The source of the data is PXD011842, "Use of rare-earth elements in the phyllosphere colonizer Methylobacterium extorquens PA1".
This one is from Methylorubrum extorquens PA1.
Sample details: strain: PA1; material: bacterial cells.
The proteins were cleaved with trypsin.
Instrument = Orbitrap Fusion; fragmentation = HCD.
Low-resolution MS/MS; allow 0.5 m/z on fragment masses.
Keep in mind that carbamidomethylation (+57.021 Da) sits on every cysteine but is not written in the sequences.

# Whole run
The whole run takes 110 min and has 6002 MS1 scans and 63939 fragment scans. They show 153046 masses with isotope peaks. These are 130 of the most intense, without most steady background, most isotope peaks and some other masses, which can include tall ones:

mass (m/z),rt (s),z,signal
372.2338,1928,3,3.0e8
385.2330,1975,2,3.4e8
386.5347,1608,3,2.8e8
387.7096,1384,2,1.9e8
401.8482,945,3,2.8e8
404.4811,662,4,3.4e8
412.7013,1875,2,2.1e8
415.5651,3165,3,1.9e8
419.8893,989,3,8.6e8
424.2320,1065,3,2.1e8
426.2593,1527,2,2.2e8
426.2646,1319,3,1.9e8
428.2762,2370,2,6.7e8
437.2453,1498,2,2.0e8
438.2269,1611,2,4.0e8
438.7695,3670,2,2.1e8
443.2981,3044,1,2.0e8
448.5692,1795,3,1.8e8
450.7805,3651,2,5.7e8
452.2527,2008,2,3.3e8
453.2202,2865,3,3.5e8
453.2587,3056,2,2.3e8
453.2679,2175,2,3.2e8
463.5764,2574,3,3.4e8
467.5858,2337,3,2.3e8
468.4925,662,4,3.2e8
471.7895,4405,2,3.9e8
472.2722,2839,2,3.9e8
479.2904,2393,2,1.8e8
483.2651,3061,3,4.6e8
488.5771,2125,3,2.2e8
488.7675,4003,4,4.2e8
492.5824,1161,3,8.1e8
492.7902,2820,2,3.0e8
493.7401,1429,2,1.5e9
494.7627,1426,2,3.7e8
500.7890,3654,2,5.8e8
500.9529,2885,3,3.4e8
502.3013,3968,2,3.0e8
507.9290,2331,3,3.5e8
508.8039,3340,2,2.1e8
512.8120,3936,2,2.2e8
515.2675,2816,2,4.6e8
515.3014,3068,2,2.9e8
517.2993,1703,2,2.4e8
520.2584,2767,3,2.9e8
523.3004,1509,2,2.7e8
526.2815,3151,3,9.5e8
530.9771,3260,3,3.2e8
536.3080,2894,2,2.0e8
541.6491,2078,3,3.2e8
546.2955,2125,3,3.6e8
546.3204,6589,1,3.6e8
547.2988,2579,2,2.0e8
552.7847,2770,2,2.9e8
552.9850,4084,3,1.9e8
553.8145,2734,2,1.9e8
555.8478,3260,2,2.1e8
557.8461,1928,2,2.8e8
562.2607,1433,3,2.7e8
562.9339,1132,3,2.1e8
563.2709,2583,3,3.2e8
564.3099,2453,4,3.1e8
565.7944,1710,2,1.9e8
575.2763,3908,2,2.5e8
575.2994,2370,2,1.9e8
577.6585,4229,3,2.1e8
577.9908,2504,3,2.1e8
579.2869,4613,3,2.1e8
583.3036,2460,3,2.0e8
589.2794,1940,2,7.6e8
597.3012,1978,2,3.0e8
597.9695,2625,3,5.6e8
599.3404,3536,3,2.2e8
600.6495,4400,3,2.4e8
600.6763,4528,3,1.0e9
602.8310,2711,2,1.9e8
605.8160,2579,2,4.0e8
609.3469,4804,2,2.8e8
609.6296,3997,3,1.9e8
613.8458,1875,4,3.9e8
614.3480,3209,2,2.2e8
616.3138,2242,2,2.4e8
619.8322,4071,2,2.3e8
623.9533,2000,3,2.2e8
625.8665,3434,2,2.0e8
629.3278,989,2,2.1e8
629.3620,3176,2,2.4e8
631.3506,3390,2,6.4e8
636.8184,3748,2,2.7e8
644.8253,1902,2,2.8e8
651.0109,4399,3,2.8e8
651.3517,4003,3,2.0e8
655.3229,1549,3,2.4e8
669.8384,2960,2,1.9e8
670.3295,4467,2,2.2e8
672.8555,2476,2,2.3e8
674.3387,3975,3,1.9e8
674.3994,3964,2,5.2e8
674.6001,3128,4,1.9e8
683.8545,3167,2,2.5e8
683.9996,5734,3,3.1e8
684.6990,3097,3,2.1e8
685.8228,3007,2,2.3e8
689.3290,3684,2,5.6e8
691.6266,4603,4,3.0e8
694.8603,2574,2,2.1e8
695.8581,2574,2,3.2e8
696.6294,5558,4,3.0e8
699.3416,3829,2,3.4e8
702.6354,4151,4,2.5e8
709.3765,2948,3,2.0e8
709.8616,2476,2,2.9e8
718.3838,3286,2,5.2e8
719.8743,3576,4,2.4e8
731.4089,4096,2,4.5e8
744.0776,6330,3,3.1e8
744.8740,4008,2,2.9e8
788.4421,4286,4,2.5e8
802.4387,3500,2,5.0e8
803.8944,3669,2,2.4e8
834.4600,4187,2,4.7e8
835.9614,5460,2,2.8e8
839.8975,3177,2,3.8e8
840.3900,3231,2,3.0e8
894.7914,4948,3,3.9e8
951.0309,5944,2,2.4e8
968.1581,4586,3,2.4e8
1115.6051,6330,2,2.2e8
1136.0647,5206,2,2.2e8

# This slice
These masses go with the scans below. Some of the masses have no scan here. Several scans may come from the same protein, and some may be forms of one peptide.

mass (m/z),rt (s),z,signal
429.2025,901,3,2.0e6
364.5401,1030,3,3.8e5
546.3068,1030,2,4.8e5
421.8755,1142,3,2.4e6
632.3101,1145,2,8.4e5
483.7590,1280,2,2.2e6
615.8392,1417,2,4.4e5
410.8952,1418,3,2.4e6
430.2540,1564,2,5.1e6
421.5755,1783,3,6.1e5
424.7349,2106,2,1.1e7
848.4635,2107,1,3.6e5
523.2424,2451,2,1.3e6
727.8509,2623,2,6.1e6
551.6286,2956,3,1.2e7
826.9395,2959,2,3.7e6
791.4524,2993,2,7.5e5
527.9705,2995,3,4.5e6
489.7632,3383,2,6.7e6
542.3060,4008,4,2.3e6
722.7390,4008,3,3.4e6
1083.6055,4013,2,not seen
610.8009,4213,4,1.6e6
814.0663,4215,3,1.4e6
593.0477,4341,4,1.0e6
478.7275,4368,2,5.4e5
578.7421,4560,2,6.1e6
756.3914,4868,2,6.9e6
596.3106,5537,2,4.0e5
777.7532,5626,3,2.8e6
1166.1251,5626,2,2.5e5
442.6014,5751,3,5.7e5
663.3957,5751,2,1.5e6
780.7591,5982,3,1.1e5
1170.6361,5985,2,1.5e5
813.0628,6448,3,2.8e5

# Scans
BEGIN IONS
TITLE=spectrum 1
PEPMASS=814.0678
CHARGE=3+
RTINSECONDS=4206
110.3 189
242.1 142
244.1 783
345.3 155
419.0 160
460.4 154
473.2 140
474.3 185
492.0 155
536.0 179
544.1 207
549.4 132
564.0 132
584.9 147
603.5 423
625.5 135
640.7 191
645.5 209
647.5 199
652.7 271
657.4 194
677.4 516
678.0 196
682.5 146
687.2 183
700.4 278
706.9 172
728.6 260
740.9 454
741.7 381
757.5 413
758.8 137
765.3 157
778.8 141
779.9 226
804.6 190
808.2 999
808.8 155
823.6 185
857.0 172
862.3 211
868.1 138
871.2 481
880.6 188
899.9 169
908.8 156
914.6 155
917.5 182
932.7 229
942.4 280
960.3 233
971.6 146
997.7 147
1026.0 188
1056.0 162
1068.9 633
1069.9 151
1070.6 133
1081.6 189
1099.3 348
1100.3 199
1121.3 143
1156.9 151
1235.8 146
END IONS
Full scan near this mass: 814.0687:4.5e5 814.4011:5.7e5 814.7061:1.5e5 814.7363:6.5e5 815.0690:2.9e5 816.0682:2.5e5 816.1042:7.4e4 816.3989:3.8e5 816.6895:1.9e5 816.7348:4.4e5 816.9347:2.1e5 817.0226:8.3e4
Match: EAGLDREILAHFQMEPETEPK
P(correct): 99%
Protein: CTP synthase (pyrG, B7KUU9, Methylorubrum extorquens)
Explained peaks:
808.2,parent-18^3
244.1,y2
871.2,b15^2
740.9,b13^2
603.5,b11^2 or y5
1099.3,b19^2
942.4,y8-18
700.4,y6
728.6,y18^3
960.3,y8
110.3,imm(H)
474.3,y4
687.2,y11^2
899.9,y15^2
997.7,b9
1235.8,y10
682.5,y6-18
778.8,y13^2
1070.6,y9-18

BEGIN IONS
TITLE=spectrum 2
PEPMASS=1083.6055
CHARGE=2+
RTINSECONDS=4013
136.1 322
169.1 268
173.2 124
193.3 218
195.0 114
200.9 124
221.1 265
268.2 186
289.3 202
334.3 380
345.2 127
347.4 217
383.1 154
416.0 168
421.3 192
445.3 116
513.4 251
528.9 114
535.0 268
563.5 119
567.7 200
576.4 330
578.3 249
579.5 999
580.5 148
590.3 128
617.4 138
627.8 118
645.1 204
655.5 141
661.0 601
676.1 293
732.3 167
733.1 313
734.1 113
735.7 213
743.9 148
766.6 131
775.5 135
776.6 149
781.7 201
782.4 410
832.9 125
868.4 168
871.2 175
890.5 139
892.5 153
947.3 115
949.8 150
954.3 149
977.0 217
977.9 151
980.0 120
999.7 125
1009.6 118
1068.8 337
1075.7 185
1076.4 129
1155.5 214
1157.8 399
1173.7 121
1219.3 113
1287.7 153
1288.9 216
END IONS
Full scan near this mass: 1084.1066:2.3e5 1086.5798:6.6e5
Match: RGDYLGATIQVIPHVTNAIK
P(correct): 98%
Protein: CTP synthase (pyrG, B7KUU9, Methylorubrum extorquens)
Explained peaks:
782.4,y7
136.1,imm(Y)
733.1,b7
977.0,y18^2
645.1,y6 or b6-17
1287.7,b12
445.3,y4
947.3,b9
1219.3,y11
734.1,b7 isotope

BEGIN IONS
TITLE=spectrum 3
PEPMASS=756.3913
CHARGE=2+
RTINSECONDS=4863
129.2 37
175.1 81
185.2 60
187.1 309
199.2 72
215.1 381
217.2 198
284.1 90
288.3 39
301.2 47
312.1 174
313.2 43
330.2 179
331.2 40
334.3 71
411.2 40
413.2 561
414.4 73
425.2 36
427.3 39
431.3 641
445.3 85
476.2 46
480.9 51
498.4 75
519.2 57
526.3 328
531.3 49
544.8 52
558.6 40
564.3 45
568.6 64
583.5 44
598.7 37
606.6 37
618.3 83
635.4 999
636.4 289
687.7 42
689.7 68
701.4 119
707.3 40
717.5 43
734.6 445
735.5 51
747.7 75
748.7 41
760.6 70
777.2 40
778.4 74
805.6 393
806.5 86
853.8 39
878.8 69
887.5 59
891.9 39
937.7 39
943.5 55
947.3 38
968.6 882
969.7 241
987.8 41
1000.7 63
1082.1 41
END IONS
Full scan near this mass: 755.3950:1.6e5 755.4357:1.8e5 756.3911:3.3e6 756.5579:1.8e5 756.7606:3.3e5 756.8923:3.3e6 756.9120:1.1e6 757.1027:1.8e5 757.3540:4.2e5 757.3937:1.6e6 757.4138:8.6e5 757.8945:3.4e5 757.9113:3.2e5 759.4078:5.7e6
Match: DVDTIYAVPLSYR
P(correct): 99%
Protein: CTP synthase (pyrG, B7KUU9, Methylorubrum extorquens)
Explained peaks:
635.4,y5
968.6,y8
431.3,b4
413.2,b4-18
734.6,y6
805.6,y7
215.1,b2
526.3,b5-18
187.1,a2
636.4,y5 isotope
969.7,y8 isotope
330.2,b3
312.1,b3-18
806.5,y7 isotope
618.3,y5-17
175.1,y1
778.4,b7
414.4,b4-18 isotope
735.5,y6 isotope
717.5,y6-17
707.3,b6
425.2,y3

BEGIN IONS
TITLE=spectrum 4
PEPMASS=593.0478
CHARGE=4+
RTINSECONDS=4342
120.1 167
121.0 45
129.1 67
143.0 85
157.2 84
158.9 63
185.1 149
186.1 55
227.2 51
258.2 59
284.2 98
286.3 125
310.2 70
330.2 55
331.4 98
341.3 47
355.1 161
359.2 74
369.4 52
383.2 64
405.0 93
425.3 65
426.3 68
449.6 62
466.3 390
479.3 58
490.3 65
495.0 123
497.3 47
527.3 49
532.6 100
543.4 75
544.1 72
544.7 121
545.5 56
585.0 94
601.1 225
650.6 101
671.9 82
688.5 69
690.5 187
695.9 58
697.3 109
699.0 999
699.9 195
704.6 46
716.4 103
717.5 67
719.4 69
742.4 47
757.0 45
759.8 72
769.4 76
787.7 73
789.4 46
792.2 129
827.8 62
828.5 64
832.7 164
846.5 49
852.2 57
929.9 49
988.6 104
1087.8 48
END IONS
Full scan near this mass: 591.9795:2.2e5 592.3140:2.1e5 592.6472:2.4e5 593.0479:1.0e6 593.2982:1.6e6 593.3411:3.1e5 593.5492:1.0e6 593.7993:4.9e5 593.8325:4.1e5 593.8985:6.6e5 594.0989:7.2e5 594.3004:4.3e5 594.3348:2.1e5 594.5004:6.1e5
Match: LATPEGFAADPVLVHDFYNHR
P(correct): 99%
Protein: NAD-dependent protein deacylase (cobB, A0AAX3WP20, Methylorubrum extorquens)
Explained peaks:
699.0,y11^2
466.3,y11^3
601.1,y9^2 or y15^3
120.1,imm(F)
185.1,b2
792.2,y13^2
286.3,b3
495.0,y7^2
544.7,y8^2
988.6,y7
716.4,b7
650.6,y10^2
157.2,a2 or y1-18
769.4,b8-18
719.4,y5-17
383.2,b4
258.2,a3
1087.8,y8

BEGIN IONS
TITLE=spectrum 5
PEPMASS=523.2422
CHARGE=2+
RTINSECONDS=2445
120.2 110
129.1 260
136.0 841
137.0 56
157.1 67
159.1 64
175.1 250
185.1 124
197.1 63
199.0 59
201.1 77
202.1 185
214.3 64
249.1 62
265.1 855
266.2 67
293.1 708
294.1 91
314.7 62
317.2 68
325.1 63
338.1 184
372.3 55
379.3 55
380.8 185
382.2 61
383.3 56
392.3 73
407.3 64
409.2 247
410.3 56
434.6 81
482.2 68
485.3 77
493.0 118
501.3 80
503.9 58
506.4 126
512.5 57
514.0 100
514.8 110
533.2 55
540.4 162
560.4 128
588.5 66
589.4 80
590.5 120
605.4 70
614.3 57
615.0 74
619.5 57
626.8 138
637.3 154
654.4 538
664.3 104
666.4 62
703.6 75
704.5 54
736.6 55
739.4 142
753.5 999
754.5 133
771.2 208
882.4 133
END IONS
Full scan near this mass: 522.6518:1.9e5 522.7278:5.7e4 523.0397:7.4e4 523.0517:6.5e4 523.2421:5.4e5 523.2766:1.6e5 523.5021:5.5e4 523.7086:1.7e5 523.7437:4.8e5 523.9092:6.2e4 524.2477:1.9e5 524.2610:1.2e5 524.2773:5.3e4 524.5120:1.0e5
Match: YEVNMAYR
P(correct): 99%
Protein: CTP synthase (pyrG, B7KUU9, Methylorubrum extorquens)
Explained peaks:
753.5,y6
265.1,a2
293.1,b2
654.4,y5
175.1,y1
409.2,y3
338.1,y2
540.4,y4
637.3,b5
882.4,y7
754.5,y6 isotope
506.4,b4
157.1,y1-18
410.3,y3 isotope

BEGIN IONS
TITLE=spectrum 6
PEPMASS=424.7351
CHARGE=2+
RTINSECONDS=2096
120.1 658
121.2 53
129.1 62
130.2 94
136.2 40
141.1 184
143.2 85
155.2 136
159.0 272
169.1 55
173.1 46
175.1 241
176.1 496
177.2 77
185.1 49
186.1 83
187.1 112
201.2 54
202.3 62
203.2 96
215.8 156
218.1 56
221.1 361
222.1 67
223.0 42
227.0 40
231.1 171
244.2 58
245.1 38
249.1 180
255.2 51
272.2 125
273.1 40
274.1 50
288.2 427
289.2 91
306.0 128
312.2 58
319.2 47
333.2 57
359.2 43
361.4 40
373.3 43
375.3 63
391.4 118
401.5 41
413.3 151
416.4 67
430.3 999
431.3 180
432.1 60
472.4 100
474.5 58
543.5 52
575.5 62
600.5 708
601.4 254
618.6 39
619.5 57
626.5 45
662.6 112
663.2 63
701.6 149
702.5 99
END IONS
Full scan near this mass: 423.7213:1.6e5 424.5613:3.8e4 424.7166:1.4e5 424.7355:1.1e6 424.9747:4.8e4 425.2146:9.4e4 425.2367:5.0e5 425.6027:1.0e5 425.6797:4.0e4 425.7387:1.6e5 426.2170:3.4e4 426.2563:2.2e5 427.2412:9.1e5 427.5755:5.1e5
Match: FTGLPASR
P(correct): 99%
Protein: CTP synthase (pyrG, B7KUU9, Methylorubrum extorquens)
Explained peaks:
430.3,y4
600.5,y6
288.2,b3-18
221.1,a2
601.4,y6 isotope
175.1,y1
249.1,b2
431.3,y4 isotope
231.1,b2-18
215.8,y4^2
413.3,y4-17
701.6,y7
306.0,b3
272.2,y5^2
244.2,y2-18
333.2,y3
543.5,y5

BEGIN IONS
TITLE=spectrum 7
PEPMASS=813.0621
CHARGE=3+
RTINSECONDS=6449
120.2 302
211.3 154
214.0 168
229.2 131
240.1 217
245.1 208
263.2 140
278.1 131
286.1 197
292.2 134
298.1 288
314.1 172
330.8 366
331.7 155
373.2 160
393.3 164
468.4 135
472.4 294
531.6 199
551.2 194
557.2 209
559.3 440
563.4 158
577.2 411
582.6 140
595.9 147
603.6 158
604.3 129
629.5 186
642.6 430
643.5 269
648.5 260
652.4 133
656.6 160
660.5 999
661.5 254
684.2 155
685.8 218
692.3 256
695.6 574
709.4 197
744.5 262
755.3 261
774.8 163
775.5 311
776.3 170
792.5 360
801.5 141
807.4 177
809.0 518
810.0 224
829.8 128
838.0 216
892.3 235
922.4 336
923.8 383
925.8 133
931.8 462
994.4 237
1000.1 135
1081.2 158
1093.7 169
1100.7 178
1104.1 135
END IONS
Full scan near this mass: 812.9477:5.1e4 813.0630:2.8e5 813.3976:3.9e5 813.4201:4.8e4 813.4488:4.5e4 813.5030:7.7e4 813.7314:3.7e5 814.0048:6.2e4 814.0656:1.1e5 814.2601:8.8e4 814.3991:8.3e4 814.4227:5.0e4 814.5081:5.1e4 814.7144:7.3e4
Match: unknown

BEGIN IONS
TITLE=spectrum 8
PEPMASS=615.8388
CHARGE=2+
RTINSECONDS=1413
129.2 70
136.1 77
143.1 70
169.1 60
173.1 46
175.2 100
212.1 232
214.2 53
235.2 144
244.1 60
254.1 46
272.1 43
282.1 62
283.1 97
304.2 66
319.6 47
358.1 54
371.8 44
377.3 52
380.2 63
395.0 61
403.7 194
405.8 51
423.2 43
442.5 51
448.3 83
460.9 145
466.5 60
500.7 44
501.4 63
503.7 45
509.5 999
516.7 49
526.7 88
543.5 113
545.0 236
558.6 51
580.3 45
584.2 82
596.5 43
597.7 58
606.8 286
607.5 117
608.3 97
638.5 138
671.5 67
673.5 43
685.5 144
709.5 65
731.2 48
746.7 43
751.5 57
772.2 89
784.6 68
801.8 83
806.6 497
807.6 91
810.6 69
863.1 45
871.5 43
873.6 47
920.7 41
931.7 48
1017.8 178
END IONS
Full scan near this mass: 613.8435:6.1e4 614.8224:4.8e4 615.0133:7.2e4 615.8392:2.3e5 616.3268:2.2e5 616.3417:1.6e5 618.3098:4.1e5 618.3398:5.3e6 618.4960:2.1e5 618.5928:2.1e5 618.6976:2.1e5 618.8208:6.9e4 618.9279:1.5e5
Match: AAAPNPAHAALAR
P(correct): 99%
Protein: NAD-dependent protein deacylase (cobB, A0AAX3WP20, Methylorubrum extorquens)
Explained peaks:
509.5,y10^2
806.6,y8
606.8,parent-18^2
545.0,y11^2
403.7,y8^2
1017.8,y10
460.9,y9^2
638.5,y6
175.2,y1
283.1,a4
807.6,y8 isotope
143.1,b2
784.6,b9-17
709.5,y7
501.4,y5
214.2,b3
920.7,y9

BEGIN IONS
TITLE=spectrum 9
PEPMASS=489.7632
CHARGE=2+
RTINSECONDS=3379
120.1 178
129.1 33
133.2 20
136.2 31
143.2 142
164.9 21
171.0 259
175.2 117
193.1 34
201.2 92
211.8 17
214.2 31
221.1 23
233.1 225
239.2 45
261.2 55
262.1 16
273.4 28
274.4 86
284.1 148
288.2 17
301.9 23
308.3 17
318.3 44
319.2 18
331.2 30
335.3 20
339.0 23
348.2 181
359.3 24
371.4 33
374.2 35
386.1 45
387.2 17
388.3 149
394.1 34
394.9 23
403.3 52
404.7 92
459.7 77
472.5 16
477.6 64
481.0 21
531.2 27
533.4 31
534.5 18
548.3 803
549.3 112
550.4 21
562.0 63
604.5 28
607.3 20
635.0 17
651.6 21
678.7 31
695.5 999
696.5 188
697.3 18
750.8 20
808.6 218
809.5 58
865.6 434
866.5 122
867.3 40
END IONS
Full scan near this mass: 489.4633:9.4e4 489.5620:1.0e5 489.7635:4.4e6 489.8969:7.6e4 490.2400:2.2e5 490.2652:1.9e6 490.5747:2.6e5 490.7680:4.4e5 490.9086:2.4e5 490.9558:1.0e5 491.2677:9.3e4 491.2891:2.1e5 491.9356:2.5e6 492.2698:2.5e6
Match: LGLFCNVR
P(correct): 99%
Protein: CTP synthase (pyrG, B7KUU9, Methylorubrum extorquens)
Explained peaks:
695.5,y5
548.3,y4
865.6,y7
171.0,b2
808.6,y6
696.5,y5 isotope
348.2,y5^2
120.1,imm(F)
388.3,y3
284.1,b3
143.2,a2
866.5,y7 isotope
175.2,y1
549.3,y4 isotope
404.7,y6^2
274.4,y2
809.5,y6 isotope
403.3,a4
481.0,parent-18^2

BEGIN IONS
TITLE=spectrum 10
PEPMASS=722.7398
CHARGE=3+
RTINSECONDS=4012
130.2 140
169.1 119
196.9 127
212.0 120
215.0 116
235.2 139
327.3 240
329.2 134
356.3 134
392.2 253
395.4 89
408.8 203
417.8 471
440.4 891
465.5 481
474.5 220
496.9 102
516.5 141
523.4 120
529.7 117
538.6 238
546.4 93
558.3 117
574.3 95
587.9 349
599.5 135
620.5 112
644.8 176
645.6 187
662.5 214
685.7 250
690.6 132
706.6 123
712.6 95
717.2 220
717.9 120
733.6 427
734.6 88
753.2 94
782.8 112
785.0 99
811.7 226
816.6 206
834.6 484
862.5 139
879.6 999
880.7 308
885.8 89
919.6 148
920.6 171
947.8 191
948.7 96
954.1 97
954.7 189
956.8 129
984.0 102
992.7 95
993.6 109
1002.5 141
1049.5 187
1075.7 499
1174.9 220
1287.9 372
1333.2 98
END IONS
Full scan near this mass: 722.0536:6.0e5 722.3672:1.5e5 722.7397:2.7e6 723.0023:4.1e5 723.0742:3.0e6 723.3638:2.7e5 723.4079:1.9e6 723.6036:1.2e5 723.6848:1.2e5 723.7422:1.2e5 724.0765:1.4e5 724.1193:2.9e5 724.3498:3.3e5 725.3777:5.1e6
Same neutral mass as scan 2, at another charge and at about the same time. Recurring here: scan 2's b7, b12 and y7.
Match: RGDYLGATIQVIPHVTNAIK
P(correct): 99%
Protein: CTP synthase (pyrG, B7KUU9, Methylorubrum extorquens)
Explained peaks:
879.6,y8
440.4,y8^2
1075.7,b10
834.6,b8
417.8,b8^2
733.6,b7
1287.9,b12
587.9,b11^2
880.7,y8 isotope
538.6,b10^2
717.2,parent-18^3
474.5,b9^2 or b4-18
1174.9,b11
662.5,b6
816.6,b8-18
645.6,y6
644.8,b12^2
919.6,y17^2 or a9
329.2,b3
717.9,y13^2
782.8,y7
954.1,b18^2
992.7,y9
753.2,y14^2
546.4,y5 or y10^2
734.6,b7 isotope

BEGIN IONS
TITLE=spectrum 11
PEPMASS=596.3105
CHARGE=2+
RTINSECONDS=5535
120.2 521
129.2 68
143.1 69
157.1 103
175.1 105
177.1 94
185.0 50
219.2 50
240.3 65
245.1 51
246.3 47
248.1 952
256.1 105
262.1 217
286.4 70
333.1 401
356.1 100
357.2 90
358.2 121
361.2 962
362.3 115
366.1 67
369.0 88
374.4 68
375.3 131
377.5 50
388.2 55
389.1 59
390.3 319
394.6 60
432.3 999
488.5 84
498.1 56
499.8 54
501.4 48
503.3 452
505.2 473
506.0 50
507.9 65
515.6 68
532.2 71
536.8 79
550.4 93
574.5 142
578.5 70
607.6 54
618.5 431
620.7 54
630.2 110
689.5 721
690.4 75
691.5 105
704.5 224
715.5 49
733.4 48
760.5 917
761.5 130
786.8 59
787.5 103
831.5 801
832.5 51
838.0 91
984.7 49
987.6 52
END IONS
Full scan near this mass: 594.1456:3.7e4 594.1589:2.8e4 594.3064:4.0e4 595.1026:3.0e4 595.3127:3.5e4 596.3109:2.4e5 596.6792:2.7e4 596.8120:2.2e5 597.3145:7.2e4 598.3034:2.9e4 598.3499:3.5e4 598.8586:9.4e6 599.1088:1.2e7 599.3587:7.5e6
Match: (carb)-GFIAAAIDQSR
P(correct): 90%
Protein: CTP synthase (pyrG, B7KUU9, Methylorubrum extorquens)
Explained peaks:
432.3,b4
361.2,b3
248.1,b2
760.5,y7
831.5,y8
689.5,y6
120.2,imm(F)
505.2,y4
503.3,b5
618.5,y5
333.1,a3
390.3,y3
262.1,y2
574.5,b6
761.5,y7 isotope
362.3,b3 isotope
175.1,y1
157.1,y1-18
690.4,y6 isotope
245.1,y2-17
832.5,y8 isotope
506.0,y4 isotope

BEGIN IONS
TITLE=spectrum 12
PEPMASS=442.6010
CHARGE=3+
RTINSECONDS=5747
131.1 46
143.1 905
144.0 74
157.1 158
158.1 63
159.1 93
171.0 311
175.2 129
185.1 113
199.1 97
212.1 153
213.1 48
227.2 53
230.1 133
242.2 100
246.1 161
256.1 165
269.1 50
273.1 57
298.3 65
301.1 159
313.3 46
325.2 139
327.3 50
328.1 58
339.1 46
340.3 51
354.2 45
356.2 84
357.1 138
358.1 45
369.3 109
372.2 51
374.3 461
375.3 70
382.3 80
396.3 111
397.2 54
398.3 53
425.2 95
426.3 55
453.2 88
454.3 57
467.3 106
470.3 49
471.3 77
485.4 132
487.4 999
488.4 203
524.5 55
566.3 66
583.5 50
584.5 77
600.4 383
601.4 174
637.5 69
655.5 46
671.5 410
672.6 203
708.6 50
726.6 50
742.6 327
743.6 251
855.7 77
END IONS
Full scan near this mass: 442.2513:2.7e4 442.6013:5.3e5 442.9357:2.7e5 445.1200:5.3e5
Match: GLASAALAALLQAR
P(correct): 99%
Protein: CTP synthase (pyrG, B7KUU9, Methylorubrum extorquens)
Explained peaks:
487.4,y4
143.1,a2
374.3,y3
671.5,y6
600.4,y5
742.6,y7
488.4,y4 isotope
672.6,y6 isotope
601.4,y5 isotope
246.1,y2
157.1,y1-18
175.2,y1
242.2,b3
453.2,b6-18
356.2,y3-18
382.3,b5-18
471.3,b6
584.5,b7
855.7,y8
375.3,y3 isotope
637.5,b8-18
470.3,y4-17
655.5,b8

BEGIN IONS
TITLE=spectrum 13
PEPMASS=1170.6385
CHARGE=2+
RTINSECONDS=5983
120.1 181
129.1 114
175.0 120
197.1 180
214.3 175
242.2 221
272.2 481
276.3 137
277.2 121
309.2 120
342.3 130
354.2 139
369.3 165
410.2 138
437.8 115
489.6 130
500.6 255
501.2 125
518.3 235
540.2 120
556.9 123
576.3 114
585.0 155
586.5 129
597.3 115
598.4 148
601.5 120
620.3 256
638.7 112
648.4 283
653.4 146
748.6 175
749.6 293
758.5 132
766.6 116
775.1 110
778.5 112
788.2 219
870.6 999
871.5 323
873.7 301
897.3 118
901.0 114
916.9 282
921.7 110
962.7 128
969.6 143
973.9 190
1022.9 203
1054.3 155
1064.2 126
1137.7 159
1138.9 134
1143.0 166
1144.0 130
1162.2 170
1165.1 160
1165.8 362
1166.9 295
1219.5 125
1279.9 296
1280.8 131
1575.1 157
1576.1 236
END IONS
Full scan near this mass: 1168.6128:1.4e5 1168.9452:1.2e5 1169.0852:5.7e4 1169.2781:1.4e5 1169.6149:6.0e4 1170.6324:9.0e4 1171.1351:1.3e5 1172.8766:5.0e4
Match: QIEFFTPVVNPVVPTSAIEPR
P(correct): 99%
Protein: Capsule biosynthesis protein (KEC54_04065, A0AAX3WL75, Methylorubrum extorquens)
Explained peaks:
870.6,y8
272.2,y2
1165.8,y11
871.5,y8 isotope
1279.9,y12
1166.9,y11 isotope
749.6,b6-17
648.4,b5-17
518.3,b4
242.2,b2
788.2,y15^2
120.1,imm(F)
214.3,a2
748.6,b6-18
1575.1,y15
969.6,y9
354.2,b3-17
1280.8,y12 isotope
962.7,b8
501.2,b4-17
175.0,y1
766.6,b6

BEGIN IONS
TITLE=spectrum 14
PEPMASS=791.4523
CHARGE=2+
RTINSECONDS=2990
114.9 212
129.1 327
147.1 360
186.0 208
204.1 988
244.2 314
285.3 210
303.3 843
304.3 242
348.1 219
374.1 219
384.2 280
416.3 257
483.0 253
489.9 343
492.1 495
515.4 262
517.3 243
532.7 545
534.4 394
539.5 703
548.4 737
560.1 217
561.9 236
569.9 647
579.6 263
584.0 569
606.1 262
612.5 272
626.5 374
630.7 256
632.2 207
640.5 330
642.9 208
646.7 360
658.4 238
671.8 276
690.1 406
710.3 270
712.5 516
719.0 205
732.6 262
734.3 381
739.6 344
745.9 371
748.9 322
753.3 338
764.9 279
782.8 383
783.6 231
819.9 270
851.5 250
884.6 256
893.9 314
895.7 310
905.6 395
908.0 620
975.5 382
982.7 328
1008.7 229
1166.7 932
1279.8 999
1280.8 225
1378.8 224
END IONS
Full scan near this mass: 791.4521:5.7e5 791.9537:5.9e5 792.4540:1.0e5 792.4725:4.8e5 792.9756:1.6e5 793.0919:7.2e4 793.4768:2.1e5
Match: VRNPEGEVTIAIVGK
P(correct): 99%
Protein: CTP synthase (pyrG, B7KUU9, Methylorubrum extorquens)
Explained peaks:
1279.8,b12
204.1,y2
1166.7,b11
303.3,y3
548.4,b10^2
584.0,b11^2
492.1,b9^2
690.1,b13^2
782.8,parent-18^2
147.1,y1
640.5,b12^2
982.7,b9
416.3,y4
1280.8,b12 isotope
1378.8,b13
285.3,y3-18

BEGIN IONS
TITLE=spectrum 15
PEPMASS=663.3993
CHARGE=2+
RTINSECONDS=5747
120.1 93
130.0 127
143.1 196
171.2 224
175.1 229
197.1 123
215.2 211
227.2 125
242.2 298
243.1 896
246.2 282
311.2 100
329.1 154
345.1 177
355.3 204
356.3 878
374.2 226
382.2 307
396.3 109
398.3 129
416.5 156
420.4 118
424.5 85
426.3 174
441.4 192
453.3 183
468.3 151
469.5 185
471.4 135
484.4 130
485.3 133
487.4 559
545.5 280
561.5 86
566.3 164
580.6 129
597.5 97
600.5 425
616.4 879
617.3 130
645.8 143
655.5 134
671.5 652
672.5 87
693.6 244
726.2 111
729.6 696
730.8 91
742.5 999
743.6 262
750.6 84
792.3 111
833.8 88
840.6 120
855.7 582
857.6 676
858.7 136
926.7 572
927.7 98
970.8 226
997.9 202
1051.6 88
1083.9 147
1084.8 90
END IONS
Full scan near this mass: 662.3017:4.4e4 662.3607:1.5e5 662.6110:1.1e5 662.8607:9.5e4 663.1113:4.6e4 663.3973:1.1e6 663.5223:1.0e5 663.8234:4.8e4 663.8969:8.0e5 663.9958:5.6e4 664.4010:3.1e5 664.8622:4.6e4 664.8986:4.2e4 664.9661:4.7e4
Same neutral mass as scan 12, at another charge and at about the same time. Shared peaks include that scan's y1, y2, y3, y4, y5, y6, y7 and y8.
Match: GLASAALAALLQAR
P(correct): 99%
Protein: CTP synthase (pyrG, B7KUU9, Methylorubrum extorquens)
Explained peaks:
742.5,y7
356.3,y3-18
671.5,y6
855.7,y8
926.7,y9
487.4,y4
600.5,y5
382.2,b5-18
242.2,b3
246.2,y2
743.6,y7 isotope
175.1,y1
374.2,y3
171.2,b2
453.3,b6-18
566.3,b7-18
329.1,b4
471.4,b6
655.5,b8
311.2,b4-18
927.7,y9 isotope
672.5,y6 isotope

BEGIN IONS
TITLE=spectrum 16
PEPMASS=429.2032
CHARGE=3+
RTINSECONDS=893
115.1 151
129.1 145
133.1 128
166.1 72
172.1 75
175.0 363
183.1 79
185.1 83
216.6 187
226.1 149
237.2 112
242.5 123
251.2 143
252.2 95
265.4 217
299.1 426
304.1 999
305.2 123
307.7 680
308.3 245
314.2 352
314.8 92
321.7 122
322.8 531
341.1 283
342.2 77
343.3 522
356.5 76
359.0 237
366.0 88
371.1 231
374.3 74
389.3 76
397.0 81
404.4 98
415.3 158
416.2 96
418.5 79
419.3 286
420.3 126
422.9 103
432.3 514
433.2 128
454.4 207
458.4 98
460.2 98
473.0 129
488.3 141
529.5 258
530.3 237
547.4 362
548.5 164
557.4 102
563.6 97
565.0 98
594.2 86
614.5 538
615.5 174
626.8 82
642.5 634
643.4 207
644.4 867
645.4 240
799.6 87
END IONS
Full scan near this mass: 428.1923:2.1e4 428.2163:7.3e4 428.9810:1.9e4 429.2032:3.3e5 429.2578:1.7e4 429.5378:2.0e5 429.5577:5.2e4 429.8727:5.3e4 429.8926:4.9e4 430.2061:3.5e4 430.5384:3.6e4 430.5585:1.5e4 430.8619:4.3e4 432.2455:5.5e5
Match: CDRPIPQDER
P(correct): 99%
Protein: CTP synthase (pyrG, B7KUU9, Methylorubrum extorquens)
Explained peaks:
304.1,y2
644.4,y5
642.5,b5
322.8,y5^2
432.3,b3
175.0,y1
547.4,y4
419.3,y3
645.4,y5 isotope
265.4,b4^2
643.4,b5 isotope
216.6,b3^2
548.5,y4 isotope
133.1,a1
433.2,b3 isotope
321.7,b5^2
563.6,y9^2

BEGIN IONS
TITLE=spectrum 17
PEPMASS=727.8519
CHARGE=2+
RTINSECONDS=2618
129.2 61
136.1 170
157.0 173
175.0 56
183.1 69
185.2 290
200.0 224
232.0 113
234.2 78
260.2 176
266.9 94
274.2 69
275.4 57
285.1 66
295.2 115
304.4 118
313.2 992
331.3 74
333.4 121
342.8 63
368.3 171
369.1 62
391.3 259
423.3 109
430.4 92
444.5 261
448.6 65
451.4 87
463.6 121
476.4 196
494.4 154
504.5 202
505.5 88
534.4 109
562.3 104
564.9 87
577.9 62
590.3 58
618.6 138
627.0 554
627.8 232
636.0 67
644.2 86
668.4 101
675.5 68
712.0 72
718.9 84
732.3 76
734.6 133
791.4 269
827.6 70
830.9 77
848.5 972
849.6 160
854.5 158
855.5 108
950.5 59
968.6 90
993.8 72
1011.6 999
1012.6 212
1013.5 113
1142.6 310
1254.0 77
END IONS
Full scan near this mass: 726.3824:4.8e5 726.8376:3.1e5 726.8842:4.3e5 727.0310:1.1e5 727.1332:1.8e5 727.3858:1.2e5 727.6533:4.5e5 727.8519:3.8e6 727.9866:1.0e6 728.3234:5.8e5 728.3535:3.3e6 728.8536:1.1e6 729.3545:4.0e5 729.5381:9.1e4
Match: IAQMYGGTEISER
P(correct): 99%
Protein: CTP synthase (pyrG, B7KUU9, Methylorubrum extorquens)
Explained peaks:
1011.6,y9
313.2,b3
848.5,y8
627.0,y11-18^2
1142.6,y10
185.2,b2
791.4,y7
391.3,y3
1012.6,y9 isotope
504.5,y4
136.1,imm(Y)
849.6,y8 isotope
304.4,y2
295.2,b3-18
505.5,y4 isotope
718.9,parent-18^2
636.0,y11^2
590.3,b5-17

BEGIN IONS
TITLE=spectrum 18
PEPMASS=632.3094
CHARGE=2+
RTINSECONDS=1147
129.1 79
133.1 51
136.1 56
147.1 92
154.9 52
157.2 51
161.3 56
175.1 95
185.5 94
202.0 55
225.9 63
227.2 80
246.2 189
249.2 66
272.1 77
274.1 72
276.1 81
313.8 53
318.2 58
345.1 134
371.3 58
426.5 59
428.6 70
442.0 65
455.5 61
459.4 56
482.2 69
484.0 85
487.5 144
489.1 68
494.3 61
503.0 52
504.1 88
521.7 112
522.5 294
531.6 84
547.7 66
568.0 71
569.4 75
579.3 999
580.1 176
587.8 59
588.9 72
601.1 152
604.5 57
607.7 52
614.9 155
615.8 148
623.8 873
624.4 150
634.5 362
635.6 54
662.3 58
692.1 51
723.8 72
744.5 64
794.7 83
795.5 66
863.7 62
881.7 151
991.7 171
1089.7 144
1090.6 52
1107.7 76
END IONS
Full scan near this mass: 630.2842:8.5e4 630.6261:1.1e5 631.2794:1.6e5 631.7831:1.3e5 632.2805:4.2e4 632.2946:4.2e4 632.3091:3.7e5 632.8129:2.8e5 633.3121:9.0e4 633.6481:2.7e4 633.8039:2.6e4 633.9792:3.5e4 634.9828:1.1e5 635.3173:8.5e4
Match: RAAESDLGGTMR
P(correct): 90%
Protein: CTP synthase (pyrG, B7KUU9, Methylorubrum extorquens)
Explained peaks:
623.8,parent-18^2
634.5,y6
1089.7,b11
487.5,a5
175.1,y1
129.1,a1
1107.7,y11
428.6,b4
635.6,y6 isotope
157.2,y1-18

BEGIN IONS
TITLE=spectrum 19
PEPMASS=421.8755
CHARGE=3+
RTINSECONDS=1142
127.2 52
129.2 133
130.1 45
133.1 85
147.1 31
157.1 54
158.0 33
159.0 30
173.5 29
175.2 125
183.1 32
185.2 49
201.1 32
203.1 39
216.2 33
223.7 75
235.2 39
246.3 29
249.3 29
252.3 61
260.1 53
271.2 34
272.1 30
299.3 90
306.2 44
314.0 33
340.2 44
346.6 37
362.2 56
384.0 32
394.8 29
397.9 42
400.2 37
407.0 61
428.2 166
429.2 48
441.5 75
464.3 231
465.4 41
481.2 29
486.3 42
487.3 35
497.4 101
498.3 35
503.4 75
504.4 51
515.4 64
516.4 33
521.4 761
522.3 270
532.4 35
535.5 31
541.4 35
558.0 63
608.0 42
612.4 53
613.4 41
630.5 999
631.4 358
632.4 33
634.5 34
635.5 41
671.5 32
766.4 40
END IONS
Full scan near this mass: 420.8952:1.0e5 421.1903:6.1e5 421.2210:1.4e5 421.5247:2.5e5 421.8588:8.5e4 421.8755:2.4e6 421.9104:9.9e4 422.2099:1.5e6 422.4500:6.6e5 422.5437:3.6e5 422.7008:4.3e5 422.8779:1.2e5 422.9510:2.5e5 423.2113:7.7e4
Match: RAAESDLGGTMR
P(correct): 99%
Protein: CTP synthase (pyrG, B7KUU9, Methylorubrum extorquens)
Explained peaks:
630.5,b6
521.4,y5
631.4,b6 isotope
522.3,y5 isotope
464.3,y4
428.2,b4
129.2,a1
175.2,y1
497.4,b5-18
299.3,b3
503.4,y5-18
515.4,b5
306.2,y2
465.4,y4 isotope

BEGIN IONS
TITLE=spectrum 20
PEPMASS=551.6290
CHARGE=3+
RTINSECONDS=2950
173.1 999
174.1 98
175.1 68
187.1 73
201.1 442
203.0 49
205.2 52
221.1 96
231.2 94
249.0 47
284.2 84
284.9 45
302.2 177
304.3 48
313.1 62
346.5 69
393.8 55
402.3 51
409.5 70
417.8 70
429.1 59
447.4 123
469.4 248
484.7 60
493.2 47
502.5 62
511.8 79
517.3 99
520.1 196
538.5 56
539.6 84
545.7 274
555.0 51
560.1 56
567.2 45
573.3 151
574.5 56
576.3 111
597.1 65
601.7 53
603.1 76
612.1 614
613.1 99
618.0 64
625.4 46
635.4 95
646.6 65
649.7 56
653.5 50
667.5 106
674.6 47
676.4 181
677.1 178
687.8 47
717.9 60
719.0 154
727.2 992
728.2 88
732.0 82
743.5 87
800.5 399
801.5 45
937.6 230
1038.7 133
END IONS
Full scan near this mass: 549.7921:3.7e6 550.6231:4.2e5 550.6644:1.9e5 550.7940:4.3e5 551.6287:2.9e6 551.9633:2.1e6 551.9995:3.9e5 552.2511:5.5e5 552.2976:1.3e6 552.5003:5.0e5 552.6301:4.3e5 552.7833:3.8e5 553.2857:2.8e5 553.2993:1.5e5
Match: SLTEALTHGGIANNVR
P(correct): 99%
Protein: CTP synthase (pyrG, B7KUU9, Methylorubrum extorquens)
Explained peaks:
173.1,a2
727.2,y14^2
612.1,y12^2
201.1,b2
800.5,y8
545.7,parent-18^3
469.4,y9^2
937.6,y9
520.1,y10^2
676.4,y13^2
302.2,b3
573.3,y5
1038.7,y10
576.3,y11^2 or b12^2
667.5,y13-18^2
743.5,y7
284.2,b3-18
801.5,y8 isotope

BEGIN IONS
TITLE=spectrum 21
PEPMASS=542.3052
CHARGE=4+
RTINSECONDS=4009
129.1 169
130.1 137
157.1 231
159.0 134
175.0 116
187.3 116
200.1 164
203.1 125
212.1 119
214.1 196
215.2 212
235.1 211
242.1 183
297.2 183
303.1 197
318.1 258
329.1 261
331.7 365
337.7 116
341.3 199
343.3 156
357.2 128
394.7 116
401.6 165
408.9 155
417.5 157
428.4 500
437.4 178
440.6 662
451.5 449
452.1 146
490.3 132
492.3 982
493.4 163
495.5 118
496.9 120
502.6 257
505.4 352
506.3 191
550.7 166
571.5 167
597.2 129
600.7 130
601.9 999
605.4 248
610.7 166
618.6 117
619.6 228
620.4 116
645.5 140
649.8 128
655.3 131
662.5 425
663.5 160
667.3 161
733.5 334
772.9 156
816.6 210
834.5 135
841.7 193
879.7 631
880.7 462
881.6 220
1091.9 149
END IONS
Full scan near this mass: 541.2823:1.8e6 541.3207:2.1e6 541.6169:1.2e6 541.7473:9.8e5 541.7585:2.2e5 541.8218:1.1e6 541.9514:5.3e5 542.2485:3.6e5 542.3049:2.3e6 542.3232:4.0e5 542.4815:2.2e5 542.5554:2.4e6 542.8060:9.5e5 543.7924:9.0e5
The same neutral mass as scan 10, in a different charge state and at about the same time. The peaks in common include scan 10's b3, b6, b7, b8, y6, y8 and y8^2.
Match: RGDYLGATIQVIPHVTNAIK
P(correct): 99%
Protein: CTP synthase (pyrG, B7KUU9, Methylorubrum extorquens)
Explained peaks:
492.3,b4
440.6,y8^2
879.7,y8
662.5,b6
331.7,b6^2
733.5,b7
329.1,b3
605.4,b5
214.1,b2
129.1,y1-18 or a1
610.7,y11^2
493.4,b4 isotope
667.3,y12^2
663.5,b6 isotope
1091.9,y10
645.5,y6
834.5,b8

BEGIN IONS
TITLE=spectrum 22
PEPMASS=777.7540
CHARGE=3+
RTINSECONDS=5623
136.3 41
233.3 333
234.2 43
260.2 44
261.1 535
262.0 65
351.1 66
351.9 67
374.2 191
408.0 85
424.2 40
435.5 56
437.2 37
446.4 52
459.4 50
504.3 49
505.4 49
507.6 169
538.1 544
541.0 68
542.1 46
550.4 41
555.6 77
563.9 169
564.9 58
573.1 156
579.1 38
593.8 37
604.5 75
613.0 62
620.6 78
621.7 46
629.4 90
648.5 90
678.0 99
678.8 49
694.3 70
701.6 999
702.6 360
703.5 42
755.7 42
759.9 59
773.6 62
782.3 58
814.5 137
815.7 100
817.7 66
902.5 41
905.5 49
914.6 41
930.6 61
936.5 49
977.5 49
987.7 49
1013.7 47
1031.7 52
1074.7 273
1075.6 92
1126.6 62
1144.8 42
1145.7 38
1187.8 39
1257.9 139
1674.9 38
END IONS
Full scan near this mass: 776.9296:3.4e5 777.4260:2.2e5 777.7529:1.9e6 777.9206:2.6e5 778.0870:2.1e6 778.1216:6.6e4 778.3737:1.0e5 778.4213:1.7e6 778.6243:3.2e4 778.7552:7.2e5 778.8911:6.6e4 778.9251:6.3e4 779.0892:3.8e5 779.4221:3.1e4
Match: GSVCYLHLTLLPYIPSAGELK
P(correct): 99%
Protein: CTP synthase (pyrG, B7KUU9, Methylorubrum extorquens)
Explained peaks:
701.6,y7
538.1,y10^2
702.6,y7 isotope
1074.7,y10
563.9,b10-18^2
507.6,b9-18^2
573.1,b10^2
1257.9,b11
814.5,y8
678.0,b12^2
1075.6,y10 isotope
629.4,b11^2
408.0,y8^2
620.6,b11-18^2
604.5,y6
930.6,b8
446.4,y4
1031.7,b9
1013.7,b9-18
260.2,y2
1144.8,b10
136.3,imm(Y)
1187.8,y11
1145.7,b10 isotope

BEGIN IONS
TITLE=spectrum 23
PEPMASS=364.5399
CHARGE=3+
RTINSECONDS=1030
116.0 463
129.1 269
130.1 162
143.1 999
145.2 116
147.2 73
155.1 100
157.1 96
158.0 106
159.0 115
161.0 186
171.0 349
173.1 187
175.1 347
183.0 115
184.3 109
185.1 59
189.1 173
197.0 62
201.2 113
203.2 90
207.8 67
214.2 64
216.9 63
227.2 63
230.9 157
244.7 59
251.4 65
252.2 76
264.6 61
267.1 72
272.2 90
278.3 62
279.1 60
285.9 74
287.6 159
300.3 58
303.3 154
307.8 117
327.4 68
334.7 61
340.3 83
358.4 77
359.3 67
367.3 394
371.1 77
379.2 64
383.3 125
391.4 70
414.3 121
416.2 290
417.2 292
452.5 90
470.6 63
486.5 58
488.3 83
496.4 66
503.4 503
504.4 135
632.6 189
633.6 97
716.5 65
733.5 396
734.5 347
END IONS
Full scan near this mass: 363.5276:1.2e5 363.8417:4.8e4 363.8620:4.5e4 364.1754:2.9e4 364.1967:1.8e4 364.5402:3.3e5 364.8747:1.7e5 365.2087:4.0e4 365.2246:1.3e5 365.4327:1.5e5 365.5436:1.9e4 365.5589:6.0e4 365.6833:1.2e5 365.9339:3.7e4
Match: STAVTESLKR
P(correct): 99%
Protein: Capsule biosynthesis protein (KEC54_04065, A0AAX3WL75, Methylorubrum extorquens)
Explained peaks:
503.4,y4
733.5,y6
367.3,y6^2
171.0,b2-18
175.1,y1
416.2,y3
632.6,y5
161.0,a2
189.1,b2
230.9,b5^2
303.3,y2
504.4,y4 isotope
633.6,y5 isotope
157.1,y1-18
452.5,y8^2

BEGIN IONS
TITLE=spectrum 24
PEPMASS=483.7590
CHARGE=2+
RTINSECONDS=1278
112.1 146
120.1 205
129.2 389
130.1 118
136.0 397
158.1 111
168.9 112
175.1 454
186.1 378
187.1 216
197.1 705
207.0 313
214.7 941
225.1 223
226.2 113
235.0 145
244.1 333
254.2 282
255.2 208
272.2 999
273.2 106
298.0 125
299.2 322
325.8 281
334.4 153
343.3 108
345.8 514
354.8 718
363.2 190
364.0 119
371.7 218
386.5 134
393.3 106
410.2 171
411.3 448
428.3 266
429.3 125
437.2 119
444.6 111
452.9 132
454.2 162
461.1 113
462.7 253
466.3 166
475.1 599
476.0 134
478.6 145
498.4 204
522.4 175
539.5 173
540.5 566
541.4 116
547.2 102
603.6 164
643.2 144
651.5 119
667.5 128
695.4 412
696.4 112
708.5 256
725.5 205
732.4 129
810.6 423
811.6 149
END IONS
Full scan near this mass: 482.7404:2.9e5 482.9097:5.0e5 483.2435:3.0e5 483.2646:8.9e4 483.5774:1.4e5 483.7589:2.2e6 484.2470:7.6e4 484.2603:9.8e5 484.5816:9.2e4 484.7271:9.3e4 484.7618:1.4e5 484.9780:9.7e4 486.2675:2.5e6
Match: (pyro)-QIGQERPR
P(correct): 95%
Protein: CTP synthase (pyrG, B7KUU9, Methylorubrum extorquens)
Explained peaks:
272.2,y2
197.1,a2
475.1,parent-18^2
175.1,y1
695.4,b6
254.2,a3 or y2-18
428.3,y3 or y7^2
225.1,b2
371.7,y6^2
410.2,b4
112.1,b1
696.4,b6 isotope
158.1,y1-17
343.3,y5^2

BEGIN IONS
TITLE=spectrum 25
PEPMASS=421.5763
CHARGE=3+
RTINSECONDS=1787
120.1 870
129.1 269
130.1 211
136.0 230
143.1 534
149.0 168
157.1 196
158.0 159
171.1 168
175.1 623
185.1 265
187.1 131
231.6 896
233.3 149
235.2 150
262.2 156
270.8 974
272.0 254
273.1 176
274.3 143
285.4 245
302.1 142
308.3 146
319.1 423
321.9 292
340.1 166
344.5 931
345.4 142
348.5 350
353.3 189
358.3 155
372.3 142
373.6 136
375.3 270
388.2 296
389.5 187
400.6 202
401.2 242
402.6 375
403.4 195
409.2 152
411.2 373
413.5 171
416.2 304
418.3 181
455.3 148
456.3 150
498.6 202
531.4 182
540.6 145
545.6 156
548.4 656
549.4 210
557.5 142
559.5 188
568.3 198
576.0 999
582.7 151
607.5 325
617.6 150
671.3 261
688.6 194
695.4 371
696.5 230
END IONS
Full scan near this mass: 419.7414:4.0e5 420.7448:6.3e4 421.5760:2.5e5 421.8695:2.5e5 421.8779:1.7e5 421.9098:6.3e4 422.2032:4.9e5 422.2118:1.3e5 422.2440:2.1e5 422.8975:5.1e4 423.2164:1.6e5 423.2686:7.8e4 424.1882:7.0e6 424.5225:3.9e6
Against scan 9, the neutral mass is about 284.20 Da heavier. The peaks in common include that scan's y1, y3, y4, y5 and y5^2. Shifted by that mass: that scan's b2 to 455.3 (b4 here), b3 to 568.3 (b5 here).
Match: RKLGLFCNVR
P(correct): 99%
Protein: CTP synthase (pyrG, B7KUU9, Methylorubrum extorquens)
Explained peaks:
120.1,imm(F)
548.4,y4
175.1,y1
695.4,y5
348.5,y5^2
388.2,y3
549.4,y4 isotope
568.3,b5
358.3,b6^2
455.3,b4

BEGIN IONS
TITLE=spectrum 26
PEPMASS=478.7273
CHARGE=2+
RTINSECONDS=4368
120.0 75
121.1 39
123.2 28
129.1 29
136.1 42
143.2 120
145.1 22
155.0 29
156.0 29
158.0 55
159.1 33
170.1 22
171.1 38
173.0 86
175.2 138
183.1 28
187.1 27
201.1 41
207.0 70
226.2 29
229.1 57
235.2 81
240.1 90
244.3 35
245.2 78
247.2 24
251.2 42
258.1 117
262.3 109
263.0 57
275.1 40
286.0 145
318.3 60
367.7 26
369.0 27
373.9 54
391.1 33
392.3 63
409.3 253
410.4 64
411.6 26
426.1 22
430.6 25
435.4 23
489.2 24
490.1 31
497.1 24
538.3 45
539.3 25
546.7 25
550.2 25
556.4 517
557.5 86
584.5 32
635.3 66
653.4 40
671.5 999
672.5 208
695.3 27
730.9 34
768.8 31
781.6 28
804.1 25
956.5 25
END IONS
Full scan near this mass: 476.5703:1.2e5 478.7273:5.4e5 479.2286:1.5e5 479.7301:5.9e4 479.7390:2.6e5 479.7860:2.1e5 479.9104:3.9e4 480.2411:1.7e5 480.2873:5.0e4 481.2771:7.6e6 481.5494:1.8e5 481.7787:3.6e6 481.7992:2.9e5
Match: DGIDFFSR
P(correct): 99%
Protein: Capsule biosynthesis protein (KEC54_04065, A0AAX3WL75, Methylorubrum extorquens)
Explained peaks:
671.5,y5
556.4,y4
409.3,y3
672.5,y5 isotope
175.2,y1
262.3,y2
557.5,y4 isotope
173.0,b2
410.4,y3 isotope
392.3,y3-17
538.3,y4-18
653.4,y5-18
244.3,y2-18
155.0,b2-18
695.3,b6
145.1,a2

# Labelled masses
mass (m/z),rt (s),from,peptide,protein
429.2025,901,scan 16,CDRPIPQDER,pyrG
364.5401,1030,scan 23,STAVTESLKR,Capsule biosynthesis protein (A0AAX3WL75)
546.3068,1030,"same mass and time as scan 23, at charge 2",STAVTESLKR,Capsule biosynthesis protein (A0AAX3WL75)
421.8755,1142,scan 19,RAAESDLGGTMR,pyrG
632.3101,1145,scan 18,RAAESDLGGTMR,pyrG
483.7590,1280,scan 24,(pyro)-QIGQERPR,pyrG
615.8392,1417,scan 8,AAAPNPAHAALAR,cobB
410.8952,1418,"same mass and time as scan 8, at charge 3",AAAPNPAHAALAR,cobB
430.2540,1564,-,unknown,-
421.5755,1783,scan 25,RKLGLFCNVR,pyrG
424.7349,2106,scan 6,FTGLPASR,pyrG
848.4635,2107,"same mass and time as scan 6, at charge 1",FTGLPASR,pyrG
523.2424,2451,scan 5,YEVNMAYR,pyrG
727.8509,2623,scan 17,IAQMYGGTEISER,pyrG
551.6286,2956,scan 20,SLTEALTHGGIANNVR,pyrG
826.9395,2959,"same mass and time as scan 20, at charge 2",SLTEALTHGGIANNVR,pyrG
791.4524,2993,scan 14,VRNPEGEVTIAIVGK,pyrG
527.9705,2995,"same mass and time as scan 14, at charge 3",VRNPEGEVTIAIVGK,pyrG
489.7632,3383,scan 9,LGLFCNVR,pyrG
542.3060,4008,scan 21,RGDYLGATIQVIPHVTNAIK,pyrG
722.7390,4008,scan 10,RGDYLGATIQVIPHVTNAIK,pyrG
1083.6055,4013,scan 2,RGDYLGATIQVIPHVTNAIK,pyrG
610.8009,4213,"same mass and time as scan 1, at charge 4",EAGLDREILAHFQMEPETEPK,pyrG
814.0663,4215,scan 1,EAGLDREILAHFQMEPETEPK,pyrG
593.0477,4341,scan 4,LATPEGFAADPVLVHDFYNHR,cobB
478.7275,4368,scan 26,DGIDFFSR,Capsule biosynthesis protein (A0AAX3WL75)
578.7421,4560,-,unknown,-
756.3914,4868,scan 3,DVDTIYAVPLSYR,pyrG
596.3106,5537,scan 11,(carb)-GFIAAAIDQSR,pyrG
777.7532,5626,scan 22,GSVCYLHLTLLPYIPSAGELK,pyrG
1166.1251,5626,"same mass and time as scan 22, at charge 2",GSVCYLHLTLLPYIPSAGELK,pyrG
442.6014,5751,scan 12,GLASAALAALLQAR,pyrG
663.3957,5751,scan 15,GLASAALAALLQAR,pyrG
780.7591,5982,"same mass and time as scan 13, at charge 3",QIEFFTPVVNPVVPTSAIEPR,Capsule biosynthesis protein (A0AAX3WL75)
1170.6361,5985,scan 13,QIEFFTPVVNPVVPTSAIEPR,Capsule biosynthesis protein (A0AAX3WL75)
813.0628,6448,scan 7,unknown,-

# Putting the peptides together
- Scans 1, 2, 3, 5, 6, 9, 10, 11, 12, 14, 15, 16, 17, 18, 19, 20, 21, 22, 24 and 25: 16 peptides of CTP synthase (pyrG, B7KUU9, Methylorubrum extorquens). These scans cover residues 18-31, 78-85, 104-123, 158-186, 211-230, 239-272, 283-297, 307-322, 428-439, 453-465, 470-477 and 530-540 of its 542 residues.
- Scans 4 and 8: 2 peptides of NAD-dependent protein deacylase (cobB, A0AAX3WP20, Methylorubrum extorquens). These scans cover residues 36-56 and 62-74 of its 235 residues.
- Scans 13, 23 and 26: 3 peptides of Capsule biosynthesis protein (KEC54_04065, A0AAX3WL75, Methylorubrum extorquens). These scans cover residues 19-28, 149-156 and 366-386 of its 414 residues.